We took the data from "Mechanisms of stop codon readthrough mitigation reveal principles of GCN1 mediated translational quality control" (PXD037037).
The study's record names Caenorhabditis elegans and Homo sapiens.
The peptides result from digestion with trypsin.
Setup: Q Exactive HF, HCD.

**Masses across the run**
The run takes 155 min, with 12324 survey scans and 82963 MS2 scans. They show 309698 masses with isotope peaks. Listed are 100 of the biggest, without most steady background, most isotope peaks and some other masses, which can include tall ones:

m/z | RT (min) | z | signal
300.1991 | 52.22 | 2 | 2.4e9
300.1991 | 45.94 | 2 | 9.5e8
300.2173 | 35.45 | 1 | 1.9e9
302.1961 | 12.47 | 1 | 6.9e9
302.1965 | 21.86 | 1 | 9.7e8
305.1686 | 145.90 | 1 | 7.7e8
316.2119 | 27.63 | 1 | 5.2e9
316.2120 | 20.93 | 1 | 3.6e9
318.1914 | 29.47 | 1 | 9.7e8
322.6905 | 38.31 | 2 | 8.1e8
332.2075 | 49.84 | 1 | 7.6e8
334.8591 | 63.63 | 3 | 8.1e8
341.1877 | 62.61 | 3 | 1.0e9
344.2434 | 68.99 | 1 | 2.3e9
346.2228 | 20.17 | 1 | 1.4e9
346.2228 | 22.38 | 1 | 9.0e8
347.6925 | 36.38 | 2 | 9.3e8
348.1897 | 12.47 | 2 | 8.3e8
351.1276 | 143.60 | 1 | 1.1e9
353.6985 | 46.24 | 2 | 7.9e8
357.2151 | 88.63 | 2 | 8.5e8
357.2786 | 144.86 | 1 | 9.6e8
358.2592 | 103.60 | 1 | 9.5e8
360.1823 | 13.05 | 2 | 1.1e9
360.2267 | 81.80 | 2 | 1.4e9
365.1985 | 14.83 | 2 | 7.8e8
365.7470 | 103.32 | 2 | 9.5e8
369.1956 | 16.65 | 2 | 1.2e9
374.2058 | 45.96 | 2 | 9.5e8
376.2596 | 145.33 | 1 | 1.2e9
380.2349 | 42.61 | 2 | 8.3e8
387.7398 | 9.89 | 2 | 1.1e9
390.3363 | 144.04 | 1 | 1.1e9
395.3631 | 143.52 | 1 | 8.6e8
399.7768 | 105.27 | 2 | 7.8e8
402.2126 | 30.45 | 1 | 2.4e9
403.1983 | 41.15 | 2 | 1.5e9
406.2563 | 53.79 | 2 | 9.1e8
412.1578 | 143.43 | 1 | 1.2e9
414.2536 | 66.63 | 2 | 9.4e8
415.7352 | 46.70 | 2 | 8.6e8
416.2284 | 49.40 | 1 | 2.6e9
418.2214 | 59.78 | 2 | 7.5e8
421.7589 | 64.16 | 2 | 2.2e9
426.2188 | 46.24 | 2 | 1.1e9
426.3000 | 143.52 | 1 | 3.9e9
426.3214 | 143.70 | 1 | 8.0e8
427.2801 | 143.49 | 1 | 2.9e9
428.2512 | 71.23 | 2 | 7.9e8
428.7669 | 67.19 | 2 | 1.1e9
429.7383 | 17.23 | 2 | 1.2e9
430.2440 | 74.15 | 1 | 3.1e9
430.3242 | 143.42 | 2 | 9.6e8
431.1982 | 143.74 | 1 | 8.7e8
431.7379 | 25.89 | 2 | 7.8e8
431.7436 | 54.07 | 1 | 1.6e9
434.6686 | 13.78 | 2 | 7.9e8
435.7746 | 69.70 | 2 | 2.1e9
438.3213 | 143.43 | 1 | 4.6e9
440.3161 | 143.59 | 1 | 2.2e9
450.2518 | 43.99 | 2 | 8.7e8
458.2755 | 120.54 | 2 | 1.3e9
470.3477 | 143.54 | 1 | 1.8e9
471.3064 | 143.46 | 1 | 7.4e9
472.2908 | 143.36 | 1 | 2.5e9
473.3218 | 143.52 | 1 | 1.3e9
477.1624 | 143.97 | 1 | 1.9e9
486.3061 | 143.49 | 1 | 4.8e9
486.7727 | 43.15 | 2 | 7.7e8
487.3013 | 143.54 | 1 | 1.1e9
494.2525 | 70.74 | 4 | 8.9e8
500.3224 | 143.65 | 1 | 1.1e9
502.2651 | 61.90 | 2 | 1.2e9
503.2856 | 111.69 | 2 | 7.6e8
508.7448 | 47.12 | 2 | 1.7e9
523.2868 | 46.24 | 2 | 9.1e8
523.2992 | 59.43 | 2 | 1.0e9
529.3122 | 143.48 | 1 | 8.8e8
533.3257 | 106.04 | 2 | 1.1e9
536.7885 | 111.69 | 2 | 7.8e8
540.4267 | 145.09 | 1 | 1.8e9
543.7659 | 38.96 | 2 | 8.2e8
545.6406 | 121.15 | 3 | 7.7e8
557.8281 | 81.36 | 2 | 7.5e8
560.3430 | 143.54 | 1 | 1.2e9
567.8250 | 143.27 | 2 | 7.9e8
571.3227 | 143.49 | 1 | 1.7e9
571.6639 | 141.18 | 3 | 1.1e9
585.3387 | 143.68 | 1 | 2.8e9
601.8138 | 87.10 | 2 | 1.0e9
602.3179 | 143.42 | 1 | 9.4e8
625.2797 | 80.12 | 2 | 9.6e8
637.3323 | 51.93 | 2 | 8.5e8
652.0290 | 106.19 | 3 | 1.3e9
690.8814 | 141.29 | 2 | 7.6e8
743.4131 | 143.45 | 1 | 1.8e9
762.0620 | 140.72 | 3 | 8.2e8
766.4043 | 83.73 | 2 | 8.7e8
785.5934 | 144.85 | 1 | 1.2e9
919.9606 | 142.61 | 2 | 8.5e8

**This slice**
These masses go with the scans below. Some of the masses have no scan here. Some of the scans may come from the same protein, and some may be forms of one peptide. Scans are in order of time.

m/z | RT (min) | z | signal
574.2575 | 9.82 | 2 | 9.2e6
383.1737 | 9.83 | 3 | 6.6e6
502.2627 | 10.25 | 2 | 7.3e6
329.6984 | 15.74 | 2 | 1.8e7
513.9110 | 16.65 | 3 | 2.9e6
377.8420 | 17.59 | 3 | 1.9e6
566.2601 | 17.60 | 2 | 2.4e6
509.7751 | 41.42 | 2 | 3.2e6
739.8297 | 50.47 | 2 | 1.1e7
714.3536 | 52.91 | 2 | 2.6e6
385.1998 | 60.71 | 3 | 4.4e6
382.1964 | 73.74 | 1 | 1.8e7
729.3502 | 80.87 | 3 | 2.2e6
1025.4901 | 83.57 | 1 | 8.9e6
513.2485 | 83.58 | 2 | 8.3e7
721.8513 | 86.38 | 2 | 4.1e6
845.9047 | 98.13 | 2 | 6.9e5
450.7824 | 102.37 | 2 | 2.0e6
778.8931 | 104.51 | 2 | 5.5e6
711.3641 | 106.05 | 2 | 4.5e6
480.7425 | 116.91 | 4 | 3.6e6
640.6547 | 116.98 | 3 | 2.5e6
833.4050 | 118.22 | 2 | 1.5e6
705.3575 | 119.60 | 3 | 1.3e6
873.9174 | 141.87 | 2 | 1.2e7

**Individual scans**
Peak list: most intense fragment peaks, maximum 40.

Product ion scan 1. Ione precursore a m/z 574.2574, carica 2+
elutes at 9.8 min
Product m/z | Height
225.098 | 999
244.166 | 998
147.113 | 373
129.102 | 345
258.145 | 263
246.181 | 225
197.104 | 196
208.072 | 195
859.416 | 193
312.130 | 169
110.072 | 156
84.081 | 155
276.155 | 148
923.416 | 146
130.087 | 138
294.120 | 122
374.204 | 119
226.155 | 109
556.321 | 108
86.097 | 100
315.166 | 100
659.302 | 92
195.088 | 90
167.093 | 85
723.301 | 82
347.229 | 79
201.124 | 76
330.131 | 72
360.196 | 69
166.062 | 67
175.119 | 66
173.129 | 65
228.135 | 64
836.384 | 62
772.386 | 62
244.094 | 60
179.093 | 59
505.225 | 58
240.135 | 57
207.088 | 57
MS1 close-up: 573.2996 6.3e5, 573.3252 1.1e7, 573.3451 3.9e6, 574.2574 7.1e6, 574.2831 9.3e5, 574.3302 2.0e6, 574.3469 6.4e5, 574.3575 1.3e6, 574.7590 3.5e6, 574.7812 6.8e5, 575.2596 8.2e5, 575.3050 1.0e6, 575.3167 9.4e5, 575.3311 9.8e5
Annotated peaks: b2+ at 225.098; y1+ at 147.113; y1-H2O+ at 129.102; y2-H2O+ at 258.145; a2+ at 197.104; y8-CH4SO+ at 859.416; b3+ at 312.130; Imm-H at 110.072; Imm-K-NH3 at 84.081; y2+ at 276.155; y8+ at 923.416; y1-NH3+ at 130.087; b3-H2O+ at 294.120; Imm-L/I at 86.097; y6-CH4SO+ at 659.302; y6+ at 723.301; int(SI) at 201.124; int(SI-CO) at 173.129; y7+ at 836.384; y7-CH4SO+ at 772.386; y4+ at 505.225; b2-H2O+ at 207.088
Interpretation: SHSIAM(+15.99)NDEK - 99%
Protein: Excitatory amino acid transporter (glt-1, Q10901)

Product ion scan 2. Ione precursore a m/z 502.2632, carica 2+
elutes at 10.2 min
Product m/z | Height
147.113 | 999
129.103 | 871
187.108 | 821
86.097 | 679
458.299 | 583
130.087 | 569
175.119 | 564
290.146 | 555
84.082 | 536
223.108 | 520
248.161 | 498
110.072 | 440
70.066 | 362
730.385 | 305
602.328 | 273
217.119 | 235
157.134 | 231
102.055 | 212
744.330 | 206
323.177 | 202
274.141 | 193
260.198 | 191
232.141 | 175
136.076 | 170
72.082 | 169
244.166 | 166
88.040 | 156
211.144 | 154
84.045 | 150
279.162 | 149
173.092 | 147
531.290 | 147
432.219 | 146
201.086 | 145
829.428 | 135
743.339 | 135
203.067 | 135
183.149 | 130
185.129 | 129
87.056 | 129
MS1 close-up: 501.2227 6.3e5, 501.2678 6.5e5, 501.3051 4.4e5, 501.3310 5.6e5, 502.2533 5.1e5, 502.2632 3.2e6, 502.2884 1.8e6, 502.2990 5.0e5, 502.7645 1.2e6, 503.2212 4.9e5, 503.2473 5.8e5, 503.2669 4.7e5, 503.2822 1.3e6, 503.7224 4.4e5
Annotated peaks: y1+ at 175.119; y7+ at 730.385; y6+ at 602.328; Imm-E at 102.055; b2+ at 274.141; y2+ at 232.141; Imm-V at 72.082; Imm-E-H2O at 84.045; y5+ at 531.290; y4+ at 432.219
Interpretation: SK(+58.01)QAVAEGR - 75%
Protein: Large ribosomal subunit protein eL15 (rpl-15, P91374), if the peptide is right

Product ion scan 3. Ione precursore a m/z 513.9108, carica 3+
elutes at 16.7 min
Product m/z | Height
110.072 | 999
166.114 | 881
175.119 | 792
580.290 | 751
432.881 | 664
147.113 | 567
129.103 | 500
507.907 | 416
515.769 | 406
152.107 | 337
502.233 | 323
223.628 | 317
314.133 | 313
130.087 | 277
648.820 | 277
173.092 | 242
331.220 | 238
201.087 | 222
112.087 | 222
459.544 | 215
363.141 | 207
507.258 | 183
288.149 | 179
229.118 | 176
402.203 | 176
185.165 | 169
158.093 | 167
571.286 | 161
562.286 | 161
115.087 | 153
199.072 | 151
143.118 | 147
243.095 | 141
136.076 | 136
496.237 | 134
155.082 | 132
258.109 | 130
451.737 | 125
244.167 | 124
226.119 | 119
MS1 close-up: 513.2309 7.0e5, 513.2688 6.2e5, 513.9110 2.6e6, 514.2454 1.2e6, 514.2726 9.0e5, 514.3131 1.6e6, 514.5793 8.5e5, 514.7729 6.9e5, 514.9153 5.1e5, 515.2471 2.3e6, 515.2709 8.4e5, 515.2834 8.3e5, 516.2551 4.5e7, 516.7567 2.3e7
Annotated peaks: Imm-H at 110.072; y2++ at 166.114; y1+ at 175.119; y9++ at 580.290; y10+++ at 432.881; precursor-H2O+++ at 507.907; y8++ at 515.769; y3++ at 223.628; y10++ at 648.820; y2+ at 331.220; Imm-R-NH3 at 112.087; b3-H2O+ at 363.141; y8-NH3++ at 507.258; y4++ at 288.149; int(VE) at 229.118; y6++ at 402.203; y1-NH3+ at 158.093; y9-H2O++ at 571.286; int(EQ) at 258.109; y7++ at 451.737
Interpretation: ENHEQVVEEDRR - 99%
Protein: Pre-mRNA-splicing factor syf-2 (syf-2, Q09385)

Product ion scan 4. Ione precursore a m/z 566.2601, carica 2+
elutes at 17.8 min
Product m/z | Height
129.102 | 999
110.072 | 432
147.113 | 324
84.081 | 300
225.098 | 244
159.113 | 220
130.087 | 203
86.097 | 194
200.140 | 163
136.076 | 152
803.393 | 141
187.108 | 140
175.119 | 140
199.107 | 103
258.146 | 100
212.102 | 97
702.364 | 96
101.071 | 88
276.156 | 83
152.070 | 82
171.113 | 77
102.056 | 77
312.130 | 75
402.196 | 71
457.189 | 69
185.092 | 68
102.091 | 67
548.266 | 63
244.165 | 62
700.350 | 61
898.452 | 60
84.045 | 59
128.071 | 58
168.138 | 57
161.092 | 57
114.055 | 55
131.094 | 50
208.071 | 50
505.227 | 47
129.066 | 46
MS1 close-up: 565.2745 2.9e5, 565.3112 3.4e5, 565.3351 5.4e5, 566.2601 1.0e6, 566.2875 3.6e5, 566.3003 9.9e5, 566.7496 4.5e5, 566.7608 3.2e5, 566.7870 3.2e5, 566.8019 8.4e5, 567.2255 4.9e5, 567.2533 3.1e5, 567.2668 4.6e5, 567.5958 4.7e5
Relative to scan 1, the neutral mass is about 15.99 Da lighter. Recurring here: that scan's b2+, b3+, y1+, y2+ and y4+.
Annotated peaks: y1-H2O+ at 129.102; Imm-H at 110.072; y1+ at 147.113; Imm-K-NH3 at 84.081; b2+ at 225.098; y1-NH3+ at 130.087; Imm-L/I at 86.097; y2-H2O+ at 258.146; y2+ at 276.156; Imm-E at 102.056; b3+ at 312.130; Imm-E-H2O at 84.045; y4+ at 505.227
Interpretation: SHSIAMNDEK - 99%
Protein: Excitatory amino acid transporter (glt-1, Q10901)

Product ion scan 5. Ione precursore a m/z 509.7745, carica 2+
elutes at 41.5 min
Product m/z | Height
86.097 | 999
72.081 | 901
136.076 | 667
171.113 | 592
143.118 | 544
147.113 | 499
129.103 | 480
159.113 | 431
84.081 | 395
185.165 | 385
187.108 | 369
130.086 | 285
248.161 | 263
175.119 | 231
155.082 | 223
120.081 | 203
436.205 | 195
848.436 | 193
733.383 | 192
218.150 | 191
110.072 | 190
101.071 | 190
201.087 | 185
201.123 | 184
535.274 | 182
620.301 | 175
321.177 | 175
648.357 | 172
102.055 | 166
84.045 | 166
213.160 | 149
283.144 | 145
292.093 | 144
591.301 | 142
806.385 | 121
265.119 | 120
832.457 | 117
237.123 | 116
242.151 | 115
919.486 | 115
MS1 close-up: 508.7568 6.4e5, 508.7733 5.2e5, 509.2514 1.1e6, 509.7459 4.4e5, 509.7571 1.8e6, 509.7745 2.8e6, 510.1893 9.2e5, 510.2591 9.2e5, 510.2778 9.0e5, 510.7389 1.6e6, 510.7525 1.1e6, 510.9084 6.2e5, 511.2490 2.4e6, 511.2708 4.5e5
Annotated peaks: Imm-L/I at 86.097; Imm-V at 72.081; b2+ at 171.113; a2+ at 143.118; y1+ at 147.113; y1-H2O+ at 129.103; Imm-K-NH3 at 84.081; int(IV-CO) at 185.165; y1-NH3+ at 130.086; y4+ at 436.205; y8+ at 848.436; int(AE) at 201.087; y5+ at 535.274; y3+ at 321.177; y6+ at 648.357; Imm-E at 102.055; Imm-E-H2O at 84.045; int(IV) at 213.160; b3+ at 242.151
Interpretation: VAAEIVDSSK - 99%
Protein: Systemic RNA interference defective protein 1 (sid-1, Q9GZC8)

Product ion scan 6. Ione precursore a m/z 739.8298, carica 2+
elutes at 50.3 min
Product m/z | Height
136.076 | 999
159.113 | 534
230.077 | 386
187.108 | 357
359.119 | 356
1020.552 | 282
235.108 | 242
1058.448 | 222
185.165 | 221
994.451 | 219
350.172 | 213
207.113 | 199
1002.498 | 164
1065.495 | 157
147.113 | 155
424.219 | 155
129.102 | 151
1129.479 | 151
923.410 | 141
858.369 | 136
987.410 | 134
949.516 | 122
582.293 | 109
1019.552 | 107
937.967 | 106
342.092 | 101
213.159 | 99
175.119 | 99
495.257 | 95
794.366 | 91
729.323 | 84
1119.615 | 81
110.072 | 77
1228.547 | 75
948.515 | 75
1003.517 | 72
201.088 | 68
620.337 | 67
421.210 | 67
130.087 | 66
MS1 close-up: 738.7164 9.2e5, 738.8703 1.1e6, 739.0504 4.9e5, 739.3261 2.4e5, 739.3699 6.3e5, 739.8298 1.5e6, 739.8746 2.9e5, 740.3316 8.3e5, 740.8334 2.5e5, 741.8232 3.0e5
Annotated peaks: Imm-Y at 136.076; a2+ at 159.113; b2+ at 187.108; int(YA) at 235.108; y10+ at 1058.448; y10-CH4SO+ at 994.451; b3+ at 350.172; int(YA-CO) at 207.113; y1+ at 147.113; y4+ at 424.219; y1-H2O+ at 129.102; y11+ at 1129.479; y9-CH4SO+ at 923.410; y8+ at 858.369; y9+ at 987.410; y6+ at 582.293; y5+ at 495.257; y8-CH4SO+ at 794.366; y7+ at 729.323; y12-CH4SO+ at 1228.547; int(AE) at 201.088; b4+ at 421.210; y1-NH3+ at 130.087
Interpretation: SVYAAEEM(+15.99)SAGGYK - 99%
Protein: Cysteine-rich protein 1 (mlp-1, H2KZV8)

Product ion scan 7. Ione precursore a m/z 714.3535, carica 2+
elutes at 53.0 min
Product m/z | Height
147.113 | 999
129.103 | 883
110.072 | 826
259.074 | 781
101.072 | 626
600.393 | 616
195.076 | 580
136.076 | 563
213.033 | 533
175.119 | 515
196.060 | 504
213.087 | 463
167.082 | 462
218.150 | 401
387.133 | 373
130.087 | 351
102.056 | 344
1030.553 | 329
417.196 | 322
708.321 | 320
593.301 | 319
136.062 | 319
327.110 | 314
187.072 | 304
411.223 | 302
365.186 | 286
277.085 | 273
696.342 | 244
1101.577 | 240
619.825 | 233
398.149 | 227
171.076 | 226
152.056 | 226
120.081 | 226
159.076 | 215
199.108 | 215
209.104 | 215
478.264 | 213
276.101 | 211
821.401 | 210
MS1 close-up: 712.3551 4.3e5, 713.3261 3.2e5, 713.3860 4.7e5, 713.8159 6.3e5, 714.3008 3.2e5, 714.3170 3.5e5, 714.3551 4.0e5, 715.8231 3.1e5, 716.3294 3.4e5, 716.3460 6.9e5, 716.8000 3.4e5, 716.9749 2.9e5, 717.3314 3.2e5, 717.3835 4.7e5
Annotated peaks: y1+ at 147.113; y1-H2O+ at 129.103; Imm-H at 110.072; Imm-Q at 101.072; y1-NH3+ at 130.087; Imm-E at 102.056; y9+ at 1030.553; b2+ at 327.110; y10+ at 1101.577; y11++ at 619.825; b3+ at 398.149
Interpretation: (+42.01)-M(+15.99)HASEAVQQQLK - 90%
Protein: Protein BRICK1 (CELE_Y57G11C.1147, A5Z2X2)

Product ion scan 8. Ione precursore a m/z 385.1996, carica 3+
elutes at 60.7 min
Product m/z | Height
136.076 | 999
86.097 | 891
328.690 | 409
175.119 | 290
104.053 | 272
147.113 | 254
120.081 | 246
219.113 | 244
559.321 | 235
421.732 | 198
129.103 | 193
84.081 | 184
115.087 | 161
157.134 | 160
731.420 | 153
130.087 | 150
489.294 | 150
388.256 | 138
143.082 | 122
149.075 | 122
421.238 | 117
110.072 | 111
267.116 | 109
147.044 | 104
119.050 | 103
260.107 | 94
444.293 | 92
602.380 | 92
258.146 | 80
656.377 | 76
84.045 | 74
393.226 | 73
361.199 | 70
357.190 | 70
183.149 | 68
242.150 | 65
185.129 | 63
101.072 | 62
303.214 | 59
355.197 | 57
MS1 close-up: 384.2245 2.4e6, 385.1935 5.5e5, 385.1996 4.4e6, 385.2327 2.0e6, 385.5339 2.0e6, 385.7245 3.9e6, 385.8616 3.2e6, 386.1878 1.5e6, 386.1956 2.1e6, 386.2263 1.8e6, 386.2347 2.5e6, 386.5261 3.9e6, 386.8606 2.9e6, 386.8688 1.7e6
Annotated peaks: Imm-Y at 136.076; Imm-L/I at 86.097; Imm-M at 104.053; y1+ at 147.113; y6-NH3++ at 421.732; y1-H2O+ at 129.103; Imm-K-NH3 at 84.081; y5+ at 731.420; y1-NH3+ at 130.087; y3+ at 489.294; y6-H2O++ at 421.238; a2+ at 267.116; int(MQ) at 260.107; y4+ at 602.380; Imm-E-H2O at 84.045; Imm-Q at 101.072; y2+ at 303.214
Interpretation: YMQEIWRK - 99%
Protein: Large ribosomal subunit protein eL15 (rpl-15, P91374)

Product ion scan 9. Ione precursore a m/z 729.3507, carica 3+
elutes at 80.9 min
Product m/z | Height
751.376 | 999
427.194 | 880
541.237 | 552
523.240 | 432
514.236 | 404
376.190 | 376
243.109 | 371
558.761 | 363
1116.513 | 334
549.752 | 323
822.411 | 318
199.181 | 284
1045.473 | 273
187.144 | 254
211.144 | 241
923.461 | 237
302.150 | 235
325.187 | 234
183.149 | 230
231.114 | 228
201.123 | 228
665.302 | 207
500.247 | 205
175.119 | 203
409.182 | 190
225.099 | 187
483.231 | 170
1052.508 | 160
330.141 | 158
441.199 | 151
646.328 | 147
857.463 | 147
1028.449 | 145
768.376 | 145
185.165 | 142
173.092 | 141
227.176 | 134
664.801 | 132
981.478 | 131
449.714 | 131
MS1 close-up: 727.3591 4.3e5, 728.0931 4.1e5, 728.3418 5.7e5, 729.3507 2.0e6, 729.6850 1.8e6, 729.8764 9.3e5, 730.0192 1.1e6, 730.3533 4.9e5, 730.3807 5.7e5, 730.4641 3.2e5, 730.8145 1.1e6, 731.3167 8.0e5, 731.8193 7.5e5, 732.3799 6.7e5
Annotated peaks: y7+ at 751.376; y4+ at 427.194; y5+ at 541.237; b9++ at 523.240; b9-H2O++ at 514.236; y7++ at 376.190; y2+ at 243.109; b10++ at 558.761; b10+ at 1116.513; b10-H2O++ at 549.752; y8+ at 822.411; b9+ at 1045.473; int(PI) at 211.144; y9+ at 923.461; int(PIN) at 325.187; int(PI-CO) at 183.149; y4-H2O+ at 409.182; y2-H2O+ at 225.099; b4-NH3+ at 483.231; y10-H2O+ at 1052.508; y3+ at 330.141; int(PINPSH) at 646.328; b9-NH3+ at 1028.449; int(TA) at 173.092; b9-CH4SO+ at 981.478; b8-H2O++ at 449.714
Interpretation: QTNRPM(+15.99)TAEAFTAPINPSHS - 90%
Protein: Cysteine-rich protein 1 (mlp-1, H2KZV8)

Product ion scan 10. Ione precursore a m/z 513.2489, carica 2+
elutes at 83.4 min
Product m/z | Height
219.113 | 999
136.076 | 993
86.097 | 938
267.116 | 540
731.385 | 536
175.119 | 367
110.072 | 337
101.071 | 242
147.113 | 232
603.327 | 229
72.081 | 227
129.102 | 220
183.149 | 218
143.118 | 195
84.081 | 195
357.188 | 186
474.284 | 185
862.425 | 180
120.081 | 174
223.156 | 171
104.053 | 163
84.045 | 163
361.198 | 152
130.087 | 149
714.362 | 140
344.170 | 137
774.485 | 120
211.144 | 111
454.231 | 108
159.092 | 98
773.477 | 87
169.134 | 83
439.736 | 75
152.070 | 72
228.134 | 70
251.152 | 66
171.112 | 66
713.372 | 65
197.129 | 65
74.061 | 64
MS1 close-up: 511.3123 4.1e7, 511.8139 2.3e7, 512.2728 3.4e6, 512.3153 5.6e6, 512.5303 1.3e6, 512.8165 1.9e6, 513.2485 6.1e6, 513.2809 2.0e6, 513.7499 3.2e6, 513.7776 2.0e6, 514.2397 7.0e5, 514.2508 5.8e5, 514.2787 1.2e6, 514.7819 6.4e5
Relative to scan 8, the neutral mass is about 128.09 Da lighter. Shifted by that mass: that scan's y2+ to 175.119 (y1+ here), y3+ to 361.198 (y2+ here), y4+ to 474.284 (y3+ here), y5+ to 603.327 (y4+ here).
Annotated peaks: Imm-Y at 136.076; Imm-L/I at 86.097; a2+ at 267.116; y5+ at 731.385; y1+ at 175.119; Imm-Q at 101.071; y4+ at 603.327; y5-H2O++ at 357.188; y3+ at 474.284; y6+ at 862.425; Imm-M at 104.053; Imm-E-H2O at 84.045; y2+ at 361.198; y5-NH3+ at 714.362; y2-NH3+ at 344.170; Imm-W at 159.092; y5-H2O+ at 713.372
Interpretation: YMQEIWR - 99%
Protein: Large ribosomal subunit protein eL15 (rpl-15, P91374)

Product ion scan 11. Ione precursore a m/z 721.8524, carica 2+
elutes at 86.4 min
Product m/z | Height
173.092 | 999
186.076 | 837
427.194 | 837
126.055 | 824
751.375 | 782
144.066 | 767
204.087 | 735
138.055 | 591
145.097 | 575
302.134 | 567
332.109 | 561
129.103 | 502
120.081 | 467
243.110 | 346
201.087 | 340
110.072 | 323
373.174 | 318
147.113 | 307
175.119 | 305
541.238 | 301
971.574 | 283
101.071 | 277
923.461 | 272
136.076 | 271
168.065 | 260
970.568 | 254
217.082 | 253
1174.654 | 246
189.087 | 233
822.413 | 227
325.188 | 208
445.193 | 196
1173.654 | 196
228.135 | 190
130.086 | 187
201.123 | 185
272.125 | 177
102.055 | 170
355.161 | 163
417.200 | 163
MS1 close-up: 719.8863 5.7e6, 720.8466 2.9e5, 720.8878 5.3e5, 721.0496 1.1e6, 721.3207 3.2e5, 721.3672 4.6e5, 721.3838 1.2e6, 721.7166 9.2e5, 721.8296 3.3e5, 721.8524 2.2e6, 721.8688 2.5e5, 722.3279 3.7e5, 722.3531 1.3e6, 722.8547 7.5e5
Relative to scan 9, the neutral mass is about 743.34 Da lighter. Recurring here: that scan's y2+, y4+, y5+, y7+, y8+ and y9+. Shifted by that mass: that scan's b9+ to 302.134 (b3+ here), b10+ to 373.174 (b4+ here).
Annotated peaks: b2+ at 173.092; y4+ at 427.194; y7+ at 751.375; a2+ at 145.097; b3+ at 302.134; Imm-F at 120.081; y2+ at 243.110; Imm-H at 110.072; b4+ at 373.174; y5+ at 541.238; y9+ at 923.461; y8+ at 822.413; int(PIN) at 325.188; int(AEA) at 272.125; Imm-E at 102.055; b4-H2O+ at 355.161
Interpretation: TAEAFTAPINPSHS - 99%
Protein: Cysteine-rich protein 1 (mlp-1, H2KZV8)

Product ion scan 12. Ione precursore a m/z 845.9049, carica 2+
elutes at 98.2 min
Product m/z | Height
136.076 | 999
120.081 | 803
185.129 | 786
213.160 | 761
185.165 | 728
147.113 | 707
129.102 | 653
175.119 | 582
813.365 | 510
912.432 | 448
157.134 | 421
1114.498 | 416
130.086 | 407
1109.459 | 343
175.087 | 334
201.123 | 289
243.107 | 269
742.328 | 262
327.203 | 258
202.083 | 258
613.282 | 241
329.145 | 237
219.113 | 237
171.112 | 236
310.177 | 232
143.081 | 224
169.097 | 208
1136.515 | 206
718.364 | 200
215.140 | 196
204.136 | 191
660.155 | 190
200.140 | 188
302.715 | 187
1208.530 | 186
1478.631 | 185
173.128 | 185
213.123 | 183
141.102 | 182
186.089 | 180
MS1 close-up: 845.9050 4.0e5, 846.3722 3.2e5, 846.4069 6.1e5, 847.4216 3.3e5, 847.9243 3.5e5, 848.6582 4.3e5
Annotated peaks: Imm-Y at 136.076; b2+ at 213.160; a2+ at 185.165; y1+ at 147.113; y1-H2O+ at 129.102; y7+ at 813.365; y8+ at 912.432; y9+ at 1114.498; y1-NH3+ at 130.086; y6+ at 742.328; b3+ at 327.203; int(NS) at 202.083; y5+ at 613.282; int(VA) at 171.112; y2+ at 310.177; y12+ at 1478.631
Interpretation: VLNSYW(+15.99)VAEDSTYK - 90%
Protein: Large ribosomal subunit protein eL15 (rpl-15, P91374)

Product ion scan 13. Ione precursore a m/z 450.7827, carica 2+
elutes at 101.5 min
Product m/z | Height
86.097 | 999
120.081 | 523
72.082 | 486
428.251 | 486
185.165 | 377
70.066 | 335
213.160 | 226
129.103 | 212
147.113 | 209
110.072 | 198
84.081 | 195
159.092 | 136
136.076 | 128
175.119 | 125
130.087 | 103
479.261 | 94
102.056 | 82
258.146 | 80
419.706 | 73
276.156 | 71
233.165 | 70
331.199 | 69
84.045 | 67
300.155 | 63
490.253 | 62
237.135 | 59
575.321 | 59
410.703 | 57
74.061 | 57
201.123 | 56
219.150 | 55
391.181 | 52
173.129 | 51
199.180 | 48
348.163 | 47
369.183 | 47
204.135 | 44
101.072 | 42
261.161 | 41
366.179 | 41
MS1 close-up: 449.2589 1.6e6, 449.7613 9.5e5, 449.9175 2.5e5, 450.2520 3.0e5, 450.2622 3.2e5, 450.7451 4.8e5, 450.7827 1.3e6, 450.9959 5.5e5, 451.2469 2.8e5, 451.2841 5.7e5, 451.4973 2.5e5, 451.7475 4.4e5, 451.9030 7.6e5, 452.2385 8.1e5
Annotated peaks: Imm-L/I at 86.097; Imm-F at 120.081; Imm-V at 72.082; y4+ at 428.251; a2+ at 185.165; Imm-P at 70.066; b2+ at 213.160; y1-H2O+ at 129.103; y1+ at 147.113; Imm-K-NH3 at 84.081; y1-NH3+ at 130.087; int(LF-CO) at 233.165; y3+ at 331.199; y5+ at 575.321; int(LF) at 261.161
Interpretation: VLLFPPSK - 99%

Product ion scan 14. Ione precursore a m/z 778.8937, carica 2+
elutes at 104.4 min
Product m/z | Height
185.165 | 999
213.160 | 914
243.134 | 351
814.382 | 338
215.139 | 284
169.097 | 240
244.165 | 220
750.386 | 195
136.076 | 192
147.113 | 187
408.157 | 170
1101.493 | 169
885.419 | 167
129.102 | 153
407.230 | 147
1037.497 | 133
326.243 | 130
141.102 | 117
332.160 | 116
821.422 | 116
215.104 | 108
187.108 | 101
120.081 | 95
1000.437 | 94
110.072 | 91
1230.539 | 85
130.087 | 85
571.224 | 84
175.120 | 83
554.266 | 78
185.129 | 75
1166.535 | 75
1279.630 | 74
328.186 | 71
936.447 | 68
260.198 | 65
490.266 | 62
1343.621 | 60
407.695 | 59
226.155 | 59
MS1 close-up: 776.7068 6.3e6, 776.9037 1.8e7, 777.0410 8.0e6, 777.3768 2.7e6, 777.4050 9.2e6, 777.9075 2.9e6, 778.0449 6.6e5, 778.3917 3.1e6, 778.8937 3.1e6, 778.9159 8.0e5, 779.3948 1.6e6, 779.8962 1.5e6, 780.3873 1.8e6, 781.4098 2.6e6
Annotated peaks: a2+ at 185.165; b2+ at 213.160; int(LE) at 243.134; y6+ at 814.382; int(LE-CO) at 215.139; int(AP) at 169.097; y2+ at 244.165; y6-CH4SO+ at 750.386; Imm-Y at 136.076; y1+ at 147.113; int(PYM(+15.99)) at 408.157; y9+ at 1101.493; y7+ at 885.419; y1-H2O+ at 129.102; y3+ at 407.230; y9-CH4SO+ at 1037.497; b3+ at 326.243; int(AP-CO) at 141.102; int(APY) at 332.160; y7-CH4SO+ at 821.422; y8+ at 1000.437; y10+ at 1230.539; y1-NH3+ at 130.087; int(PYM(+15.99)Y) at 571.224; y4+ at 554.266; y10-CH4SO+ at 1166.535; y11-CH4SO+ at 1279.630; y8-CH4SO+ at 936.447; y4-CH4SO+ at 490.266; y11+ at 1343.621; y6++ at 407.695; y2-H2O+ at 226.155
Interpretation: LVLETDAPYM(+15.99)YPK with an M+1 precursor - 98%
Protein: Deoxyribonuclease TATDN1 (crn-2, G5EG18)

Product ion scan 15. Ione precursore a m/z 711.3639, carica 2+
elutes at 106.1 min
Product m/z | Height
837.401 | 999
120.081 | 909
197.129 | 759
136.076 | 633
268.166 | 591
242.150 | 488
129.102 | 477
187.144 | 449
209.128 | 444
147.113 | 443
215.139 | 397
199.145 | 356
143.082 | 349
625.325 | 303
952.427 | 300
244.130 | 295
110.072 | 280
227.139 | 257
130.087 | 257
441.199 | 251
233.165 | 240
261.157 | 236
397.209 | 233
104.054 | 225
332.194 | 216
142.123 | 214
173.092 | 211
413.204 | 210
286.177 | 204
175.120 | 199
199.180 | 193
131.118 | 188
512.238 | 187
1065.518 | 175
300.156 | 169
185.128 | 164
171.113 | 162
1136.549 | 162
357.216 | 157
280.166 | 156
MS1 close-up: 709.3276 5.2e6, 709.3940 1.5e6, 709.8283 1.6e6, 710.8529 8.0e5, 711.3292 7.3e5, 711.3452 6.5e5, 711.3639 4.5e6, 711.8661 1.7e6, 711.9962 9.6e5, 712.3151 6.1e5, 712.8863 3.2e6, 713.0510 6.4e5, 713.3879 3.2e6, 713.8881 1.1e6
Annotated peaks: y7+ at 837.401; b2-H2O+ at 197.129; Imm-Y at 136.076; b3-H2O+ at 268.166; y1-H2O+ at 129.102; a2+ at 187.144; y1+ at 147.113; b2+ at 215.139; int(AA) at 143.082; y5+ at 625.325; y8+ at 952.427; int(TAA) at 244.130; y1-NH3+ at 130.087; int(LDPD) at 441.199; y3+ at 397.209; int(TA) at 173.092; b3+ at 286.177; y4+ at 512.238; y9+ at 1065.518; int(ALD) at 300.156; int(AL) at 185.128; y10+ at 1136.549; b4+ at 357.216
Interpretation: LTAALDPDLDSYK - 99%
Protein: Pre-mRNA-splicing factor syf-2 (syf-2, Q09385)

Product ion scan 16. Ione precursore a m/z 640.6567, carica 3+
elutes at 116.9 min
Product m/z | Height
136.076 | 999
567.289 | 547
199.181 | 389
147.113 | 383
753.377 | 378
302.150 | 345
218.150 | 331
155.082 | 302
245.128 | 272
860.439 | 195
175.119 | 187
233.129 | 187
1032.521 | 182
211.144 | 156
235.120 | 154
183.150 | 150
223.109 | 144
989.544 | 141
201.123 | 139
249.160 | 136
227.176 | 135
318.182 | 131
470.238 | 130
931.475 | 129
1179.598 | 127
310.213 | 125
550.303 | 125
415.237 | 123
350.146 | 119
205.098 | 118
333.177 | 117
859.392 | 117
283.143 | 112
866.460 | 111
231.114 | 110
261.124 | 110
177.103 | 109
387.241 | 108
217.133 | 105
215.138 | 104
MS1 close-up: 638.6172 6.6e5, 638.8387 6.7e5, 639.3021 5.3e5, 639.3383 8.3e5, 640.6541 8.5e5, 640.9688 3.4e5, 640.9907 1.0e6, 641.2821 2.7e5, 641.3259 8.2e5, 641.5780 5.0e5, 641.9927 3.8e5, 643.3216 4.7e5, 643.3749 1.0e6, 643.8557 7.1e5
Annotated peaks: Imm-Y at 136.076; y5+ at 567.289; y1+ at 147.113; int(PGF) at 302.150; y2+ at 218.150; int(PG) at 155.082; y8+ at 860.439; a2+ at 233.129; y10+ at 1032.521; int(HP) at 235.120; y2-NH3+ at 201.123; int(GFL) at 318.182; y4+ at 470.238; y9+ at 931.475; y11+ at 1179.598; int(PGFL) at 415.237; int(PHD) at 350.146; int(GF) at 205.098; y3+ at 333.177; b2+ at 261.124; int(GF-CO) at 177.103
Interpretation: YPGFLYFTAGVHPHDAK - 99%
Protein: Deoxyribonuclease TATDN1 (crn-2, G5EG18)

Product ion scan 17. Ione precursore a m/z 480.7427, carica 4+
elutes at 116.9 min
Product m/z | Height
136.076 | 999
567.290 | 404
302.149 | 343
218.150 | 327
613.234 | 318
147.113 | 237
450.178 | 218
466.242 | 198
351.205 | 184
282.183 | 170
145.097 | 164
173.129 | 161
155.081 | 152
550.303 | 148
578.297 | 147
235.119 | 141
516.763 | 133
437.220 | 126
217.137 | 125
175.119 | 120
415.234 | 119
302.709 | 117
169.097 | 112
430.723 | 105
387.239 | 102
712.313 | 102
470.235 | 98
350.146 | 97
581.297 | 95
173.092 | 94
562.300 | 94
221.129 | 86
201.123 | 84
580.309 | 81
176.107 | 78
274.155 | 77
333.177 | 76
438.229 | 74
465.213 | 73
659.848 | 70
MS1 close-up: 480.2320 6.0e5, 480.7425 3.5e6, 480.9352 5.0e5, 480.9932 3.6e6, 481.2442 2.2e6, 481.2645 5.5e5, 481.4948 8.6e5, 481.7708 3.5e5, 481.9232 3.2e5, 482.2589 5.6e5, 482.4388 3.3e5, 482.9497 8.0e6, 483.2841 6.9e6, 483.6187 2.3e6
The same neutral mass as scan 16, in a different charge state and at about the same time. The peaks in common include scan 16's y1+, y2+, y3+, y4+ and y5+.
Annotated peaks: Imm-Y at 136.076; y5+ at 567.290; int(PGF) at 302.149; y2+ at 218.150; y1+ at 147.113; y9++ at 466.242; int(TA-CO) at 145.097; int(PG) at 155.081; a5+ at 550.303; b5+ at 578.297; int(HP) at 235.119; y10++ at 516.763; a4+ at 437.220; int(PGFL) at 415.234; y8++ at 430.723; y4+ at 470.235; int(PHD) at 350.146; y11-H2O++ at 581.297; int(TA) at 173.092; y2-NH3+ at 201.123; y3+ at 333.177; b4+ at 465.213
Interpretation: YPGFLYFTAGVHPHDAK - 99%
Protein: Deoxyribonuclease TATDN1 (crn-2, G5EG18)

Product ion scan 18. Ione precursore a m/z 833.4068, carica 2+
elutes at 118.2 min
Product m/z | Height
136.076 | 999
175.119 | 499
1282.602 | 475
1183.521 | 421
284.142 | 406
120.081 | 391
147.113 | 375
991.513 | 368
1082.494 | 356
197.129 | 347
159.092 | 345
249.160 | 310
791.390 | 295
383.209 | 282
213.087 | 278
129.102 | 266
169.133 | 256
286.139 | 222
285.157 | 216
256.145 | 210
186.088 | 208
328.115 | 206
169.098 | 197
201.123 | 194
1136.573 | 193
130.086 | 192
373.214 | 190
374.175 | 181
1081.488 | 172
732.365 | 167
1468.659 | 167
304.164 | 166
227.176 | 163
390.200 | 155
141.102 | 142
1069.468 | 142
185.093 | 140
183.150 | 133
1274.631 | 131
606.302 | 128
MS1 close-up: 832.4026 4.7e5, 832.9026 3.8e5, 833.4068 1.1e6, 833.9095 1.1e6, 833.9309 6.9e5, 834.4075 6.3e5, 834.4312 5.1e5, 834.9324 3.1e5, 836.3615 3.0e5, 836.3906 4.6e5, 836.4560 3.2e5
Annotated peaks: Imm-Y at 136.076; y1+ at 147.113; y8+ at 991.513; a2+ at 249.160; y1-H2O+ at 129.102; int(DPD) at 328.115; y1-NH3+ at 130.086; b3-H2O+ at 374.175; y3+ at 390.200; y11+ at 1274.631
Interpretation: LYDPDAPIDYINEK - 90%
Protein: Pre-mRNA-splicing factor syf-2 (syf-2, Q09385)

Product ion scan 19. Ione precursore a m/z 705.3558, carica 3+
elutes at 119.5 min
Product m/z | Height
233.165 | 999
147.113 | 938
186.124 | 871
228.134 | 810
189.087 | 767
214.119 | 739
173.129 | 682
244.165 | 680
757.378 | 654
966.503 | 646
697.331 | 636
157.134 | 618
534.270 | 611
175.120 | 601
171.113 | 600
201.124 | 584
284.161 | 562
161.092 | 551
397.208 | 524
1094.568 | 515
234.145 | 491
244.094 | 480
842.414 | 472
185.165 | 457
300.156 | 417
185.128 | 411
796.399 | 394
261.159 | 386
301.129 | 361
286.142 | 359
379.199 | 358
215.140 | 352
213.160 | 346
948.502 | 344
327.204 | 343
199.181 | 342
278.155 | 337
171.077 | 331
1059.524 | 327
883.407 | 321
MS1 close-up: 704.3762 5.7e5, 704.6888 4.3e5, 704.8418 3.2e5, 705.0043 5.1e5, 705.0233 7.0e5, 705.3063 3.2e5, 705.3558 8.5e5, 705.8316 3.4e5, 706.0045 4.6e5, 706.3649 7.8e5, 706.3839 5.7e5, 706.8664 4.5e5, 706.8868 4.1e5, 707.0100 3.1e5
Annotated peaks: y1+ at 147.113; b2+ at 189.087; y8+ at 966.503; y5+ at 697.331; y4+ at 534.270; b3-H2O+ at 284.161; a2+ at 161.092; y3+ at 397.208; y10+ at 1094.568; y2+ at 234.145; int(GDA) at 244.094; y6+ at 796.399; int(LGD) at 286.142; y3-H2O+ at 379.199; y8-H2O+ at 948.502; int(INV) at 327.204; b2-H2O+ at 171.077
Interpretation: TSINVLGDAM(+15.99)GAGIVYHYSK with an M+2 precursor - 90%
Protein: Excitatory amino acid transporter (glt-1, Q10901)

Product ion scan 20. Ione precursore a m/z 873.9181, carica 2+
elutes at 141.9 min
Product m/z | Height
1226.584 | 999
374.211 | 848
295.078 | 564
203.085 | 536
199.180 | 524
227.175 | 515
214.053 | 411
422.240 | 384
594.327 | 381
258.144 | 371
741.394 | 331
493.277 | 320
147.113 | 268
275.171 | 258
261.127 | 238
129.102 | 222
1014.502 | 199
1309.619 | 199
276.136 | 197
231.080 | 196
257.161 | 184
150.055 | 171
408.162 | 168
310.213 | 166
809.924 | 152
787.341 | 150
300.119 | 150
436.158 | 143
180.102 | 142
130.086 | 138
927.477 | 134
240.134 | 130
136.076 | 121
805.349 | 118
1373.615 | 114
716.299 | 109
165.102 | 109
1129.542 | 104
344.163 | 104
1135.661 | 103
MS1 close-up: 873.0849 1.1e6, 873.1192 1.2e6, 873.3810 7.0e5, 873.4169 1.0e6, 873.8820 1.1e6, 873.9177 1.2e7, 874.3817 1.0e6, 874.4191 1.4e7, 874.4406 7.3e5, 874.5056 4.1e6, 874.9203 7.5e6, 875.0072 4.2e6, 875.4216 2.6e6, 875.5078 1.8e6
Annotated peaks: y10+ at 1226.584; b3+ at 374.211; int(M(+15.99)M(+15.99)) at 295.078; a2+ at 199.180; b2+ at 227.175; y3+ at 422.240; y5+ at 594.327; y2-NH3+ at 258.144; y6+ at 741.394; y4+ at 493.277; y1+ at 147.113; y2+ at 275.171; int(LM(+15.99)) at 261.127; y1-H2O+ at 129.102; y8+ at 1014.502; y11-CH4SO+ at 1309.619; int(FQ) at 276.136; y2-H2O+ at 257.161; int(LM(+15.99)M(+15.99)) at 408.162; b3-CH4SO+ at 310.213; int(PDS) at 300.119; y1-NH3+ at 130.086; y7+ at 927.477; y11+ at 1373.615
Interpretation: LLM(+15.99)M(+15.99)PDSWFTAFQK - 99%
Protein: ATP synthase F(0) complex subunit B1, mitochondrial (asb-1, Q20053)

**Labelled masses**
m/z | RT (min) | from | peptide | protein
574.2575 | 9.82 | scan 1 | SHSIAM(+15.99)NDEK | glt-1
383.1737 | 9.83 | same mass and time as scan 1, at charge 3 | SHSIAM(+15.99)NDEK | glt-1
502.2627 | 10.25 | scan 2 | SK(+58.01)QAVAEGR (uncertain) | rpl-15, if the peptide is right
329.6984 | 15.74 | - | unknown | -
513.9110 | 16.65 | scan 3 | ENHEQVVEEDRR | syf-2
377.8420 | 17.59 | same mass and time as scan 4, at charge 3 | SHSIAMNDEK | glt-1
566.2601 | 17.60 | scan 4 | SHSIAMNDEK | glt-1
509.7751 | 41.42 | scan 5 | VAAEIVDSSK | sid-1
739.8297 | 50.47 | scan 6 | SVYAAEEM(+15.99)SAGGYK | mlp-1
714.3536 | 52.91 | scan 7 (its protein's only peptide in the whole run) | (+42.01)-M(+15.99)HASEAVQQQLK | Protein BRICK1 (A5Z2X2) (rests on one peptide)
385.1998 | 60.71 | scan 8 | YMQEIWRK | rpl-15
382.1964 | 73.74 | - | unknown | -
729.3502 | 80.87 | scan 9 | QTNRPM(+15.99)TAEAFTAPINPSHS | mlp-1
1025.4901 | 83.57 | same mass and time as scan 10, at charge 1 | YMQEIWR | rpl-15
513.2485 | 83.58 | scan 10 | YMQEIWR | rpl-15
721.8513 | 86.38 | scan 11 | TAEAFTAPINPSHS | mlp-1
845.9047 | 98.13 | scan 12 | VLNSYW(+15.99)VAEDSTYK | rpl-15
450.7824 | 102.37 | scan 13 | VLLFPPSK | -
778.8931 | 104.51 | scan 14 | LVLETDAPYM(+15.99)YPK with an M+1 precursor | crn-2
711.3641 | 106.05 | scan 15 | LTAALDPDLDSYK | syf-2
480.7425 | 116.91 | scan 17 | YPGFLYFTAGVHPHDAK | crn-2
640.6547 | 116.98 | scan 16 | YPGFLYFTAGVHPHDAK | crn-2
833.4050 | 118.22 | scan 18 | LYDPDAPIDYINEK | syf-2
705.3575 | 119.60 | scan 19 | TSINVLGDAM(+15.99)GAGIVYHYSK with an M+2 precursor | glt-1
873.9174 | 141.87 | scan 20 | LLM(+15.99)M(+15.99)PDSWFTAFQK | asb-1

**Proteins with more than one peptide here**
- Scans 1, 4 and 19: 2 peptides of Excitatory amino acid transporter (glt-1, Q10901). These scans cover residues 442-461 and 476-485 of its 503 residues.
- Scans 3, 15 and 18: 3 peptides of Pre-mRNA-splicing factor syf-2 (syf-2, Q09385). These scans cover residues 39-50, 128-140 and 192-205 of its 234 residues.
- Scans 6, 9 and 11: 3 peptides of Cysteine-rich protein 1 (mlp-1, H2KZV8). These scans cover residues 17-30 and 94-113 of its 113 residues.
- Scans 8, 10 and 12: 3 peptides of Large ribosomal subunit protein eL15 (rpl-15, P91374). These scans cover residues 6-13 and 115-128 of its 204 residues. Scan 2 may belong here too.
- Scans 14, 16 and 17: 2 peptides of Deoxyribonuclease TATDN1 (crn-2, G5EG18). These scans cover residues 57-73 and 206-218 of its 286 residues.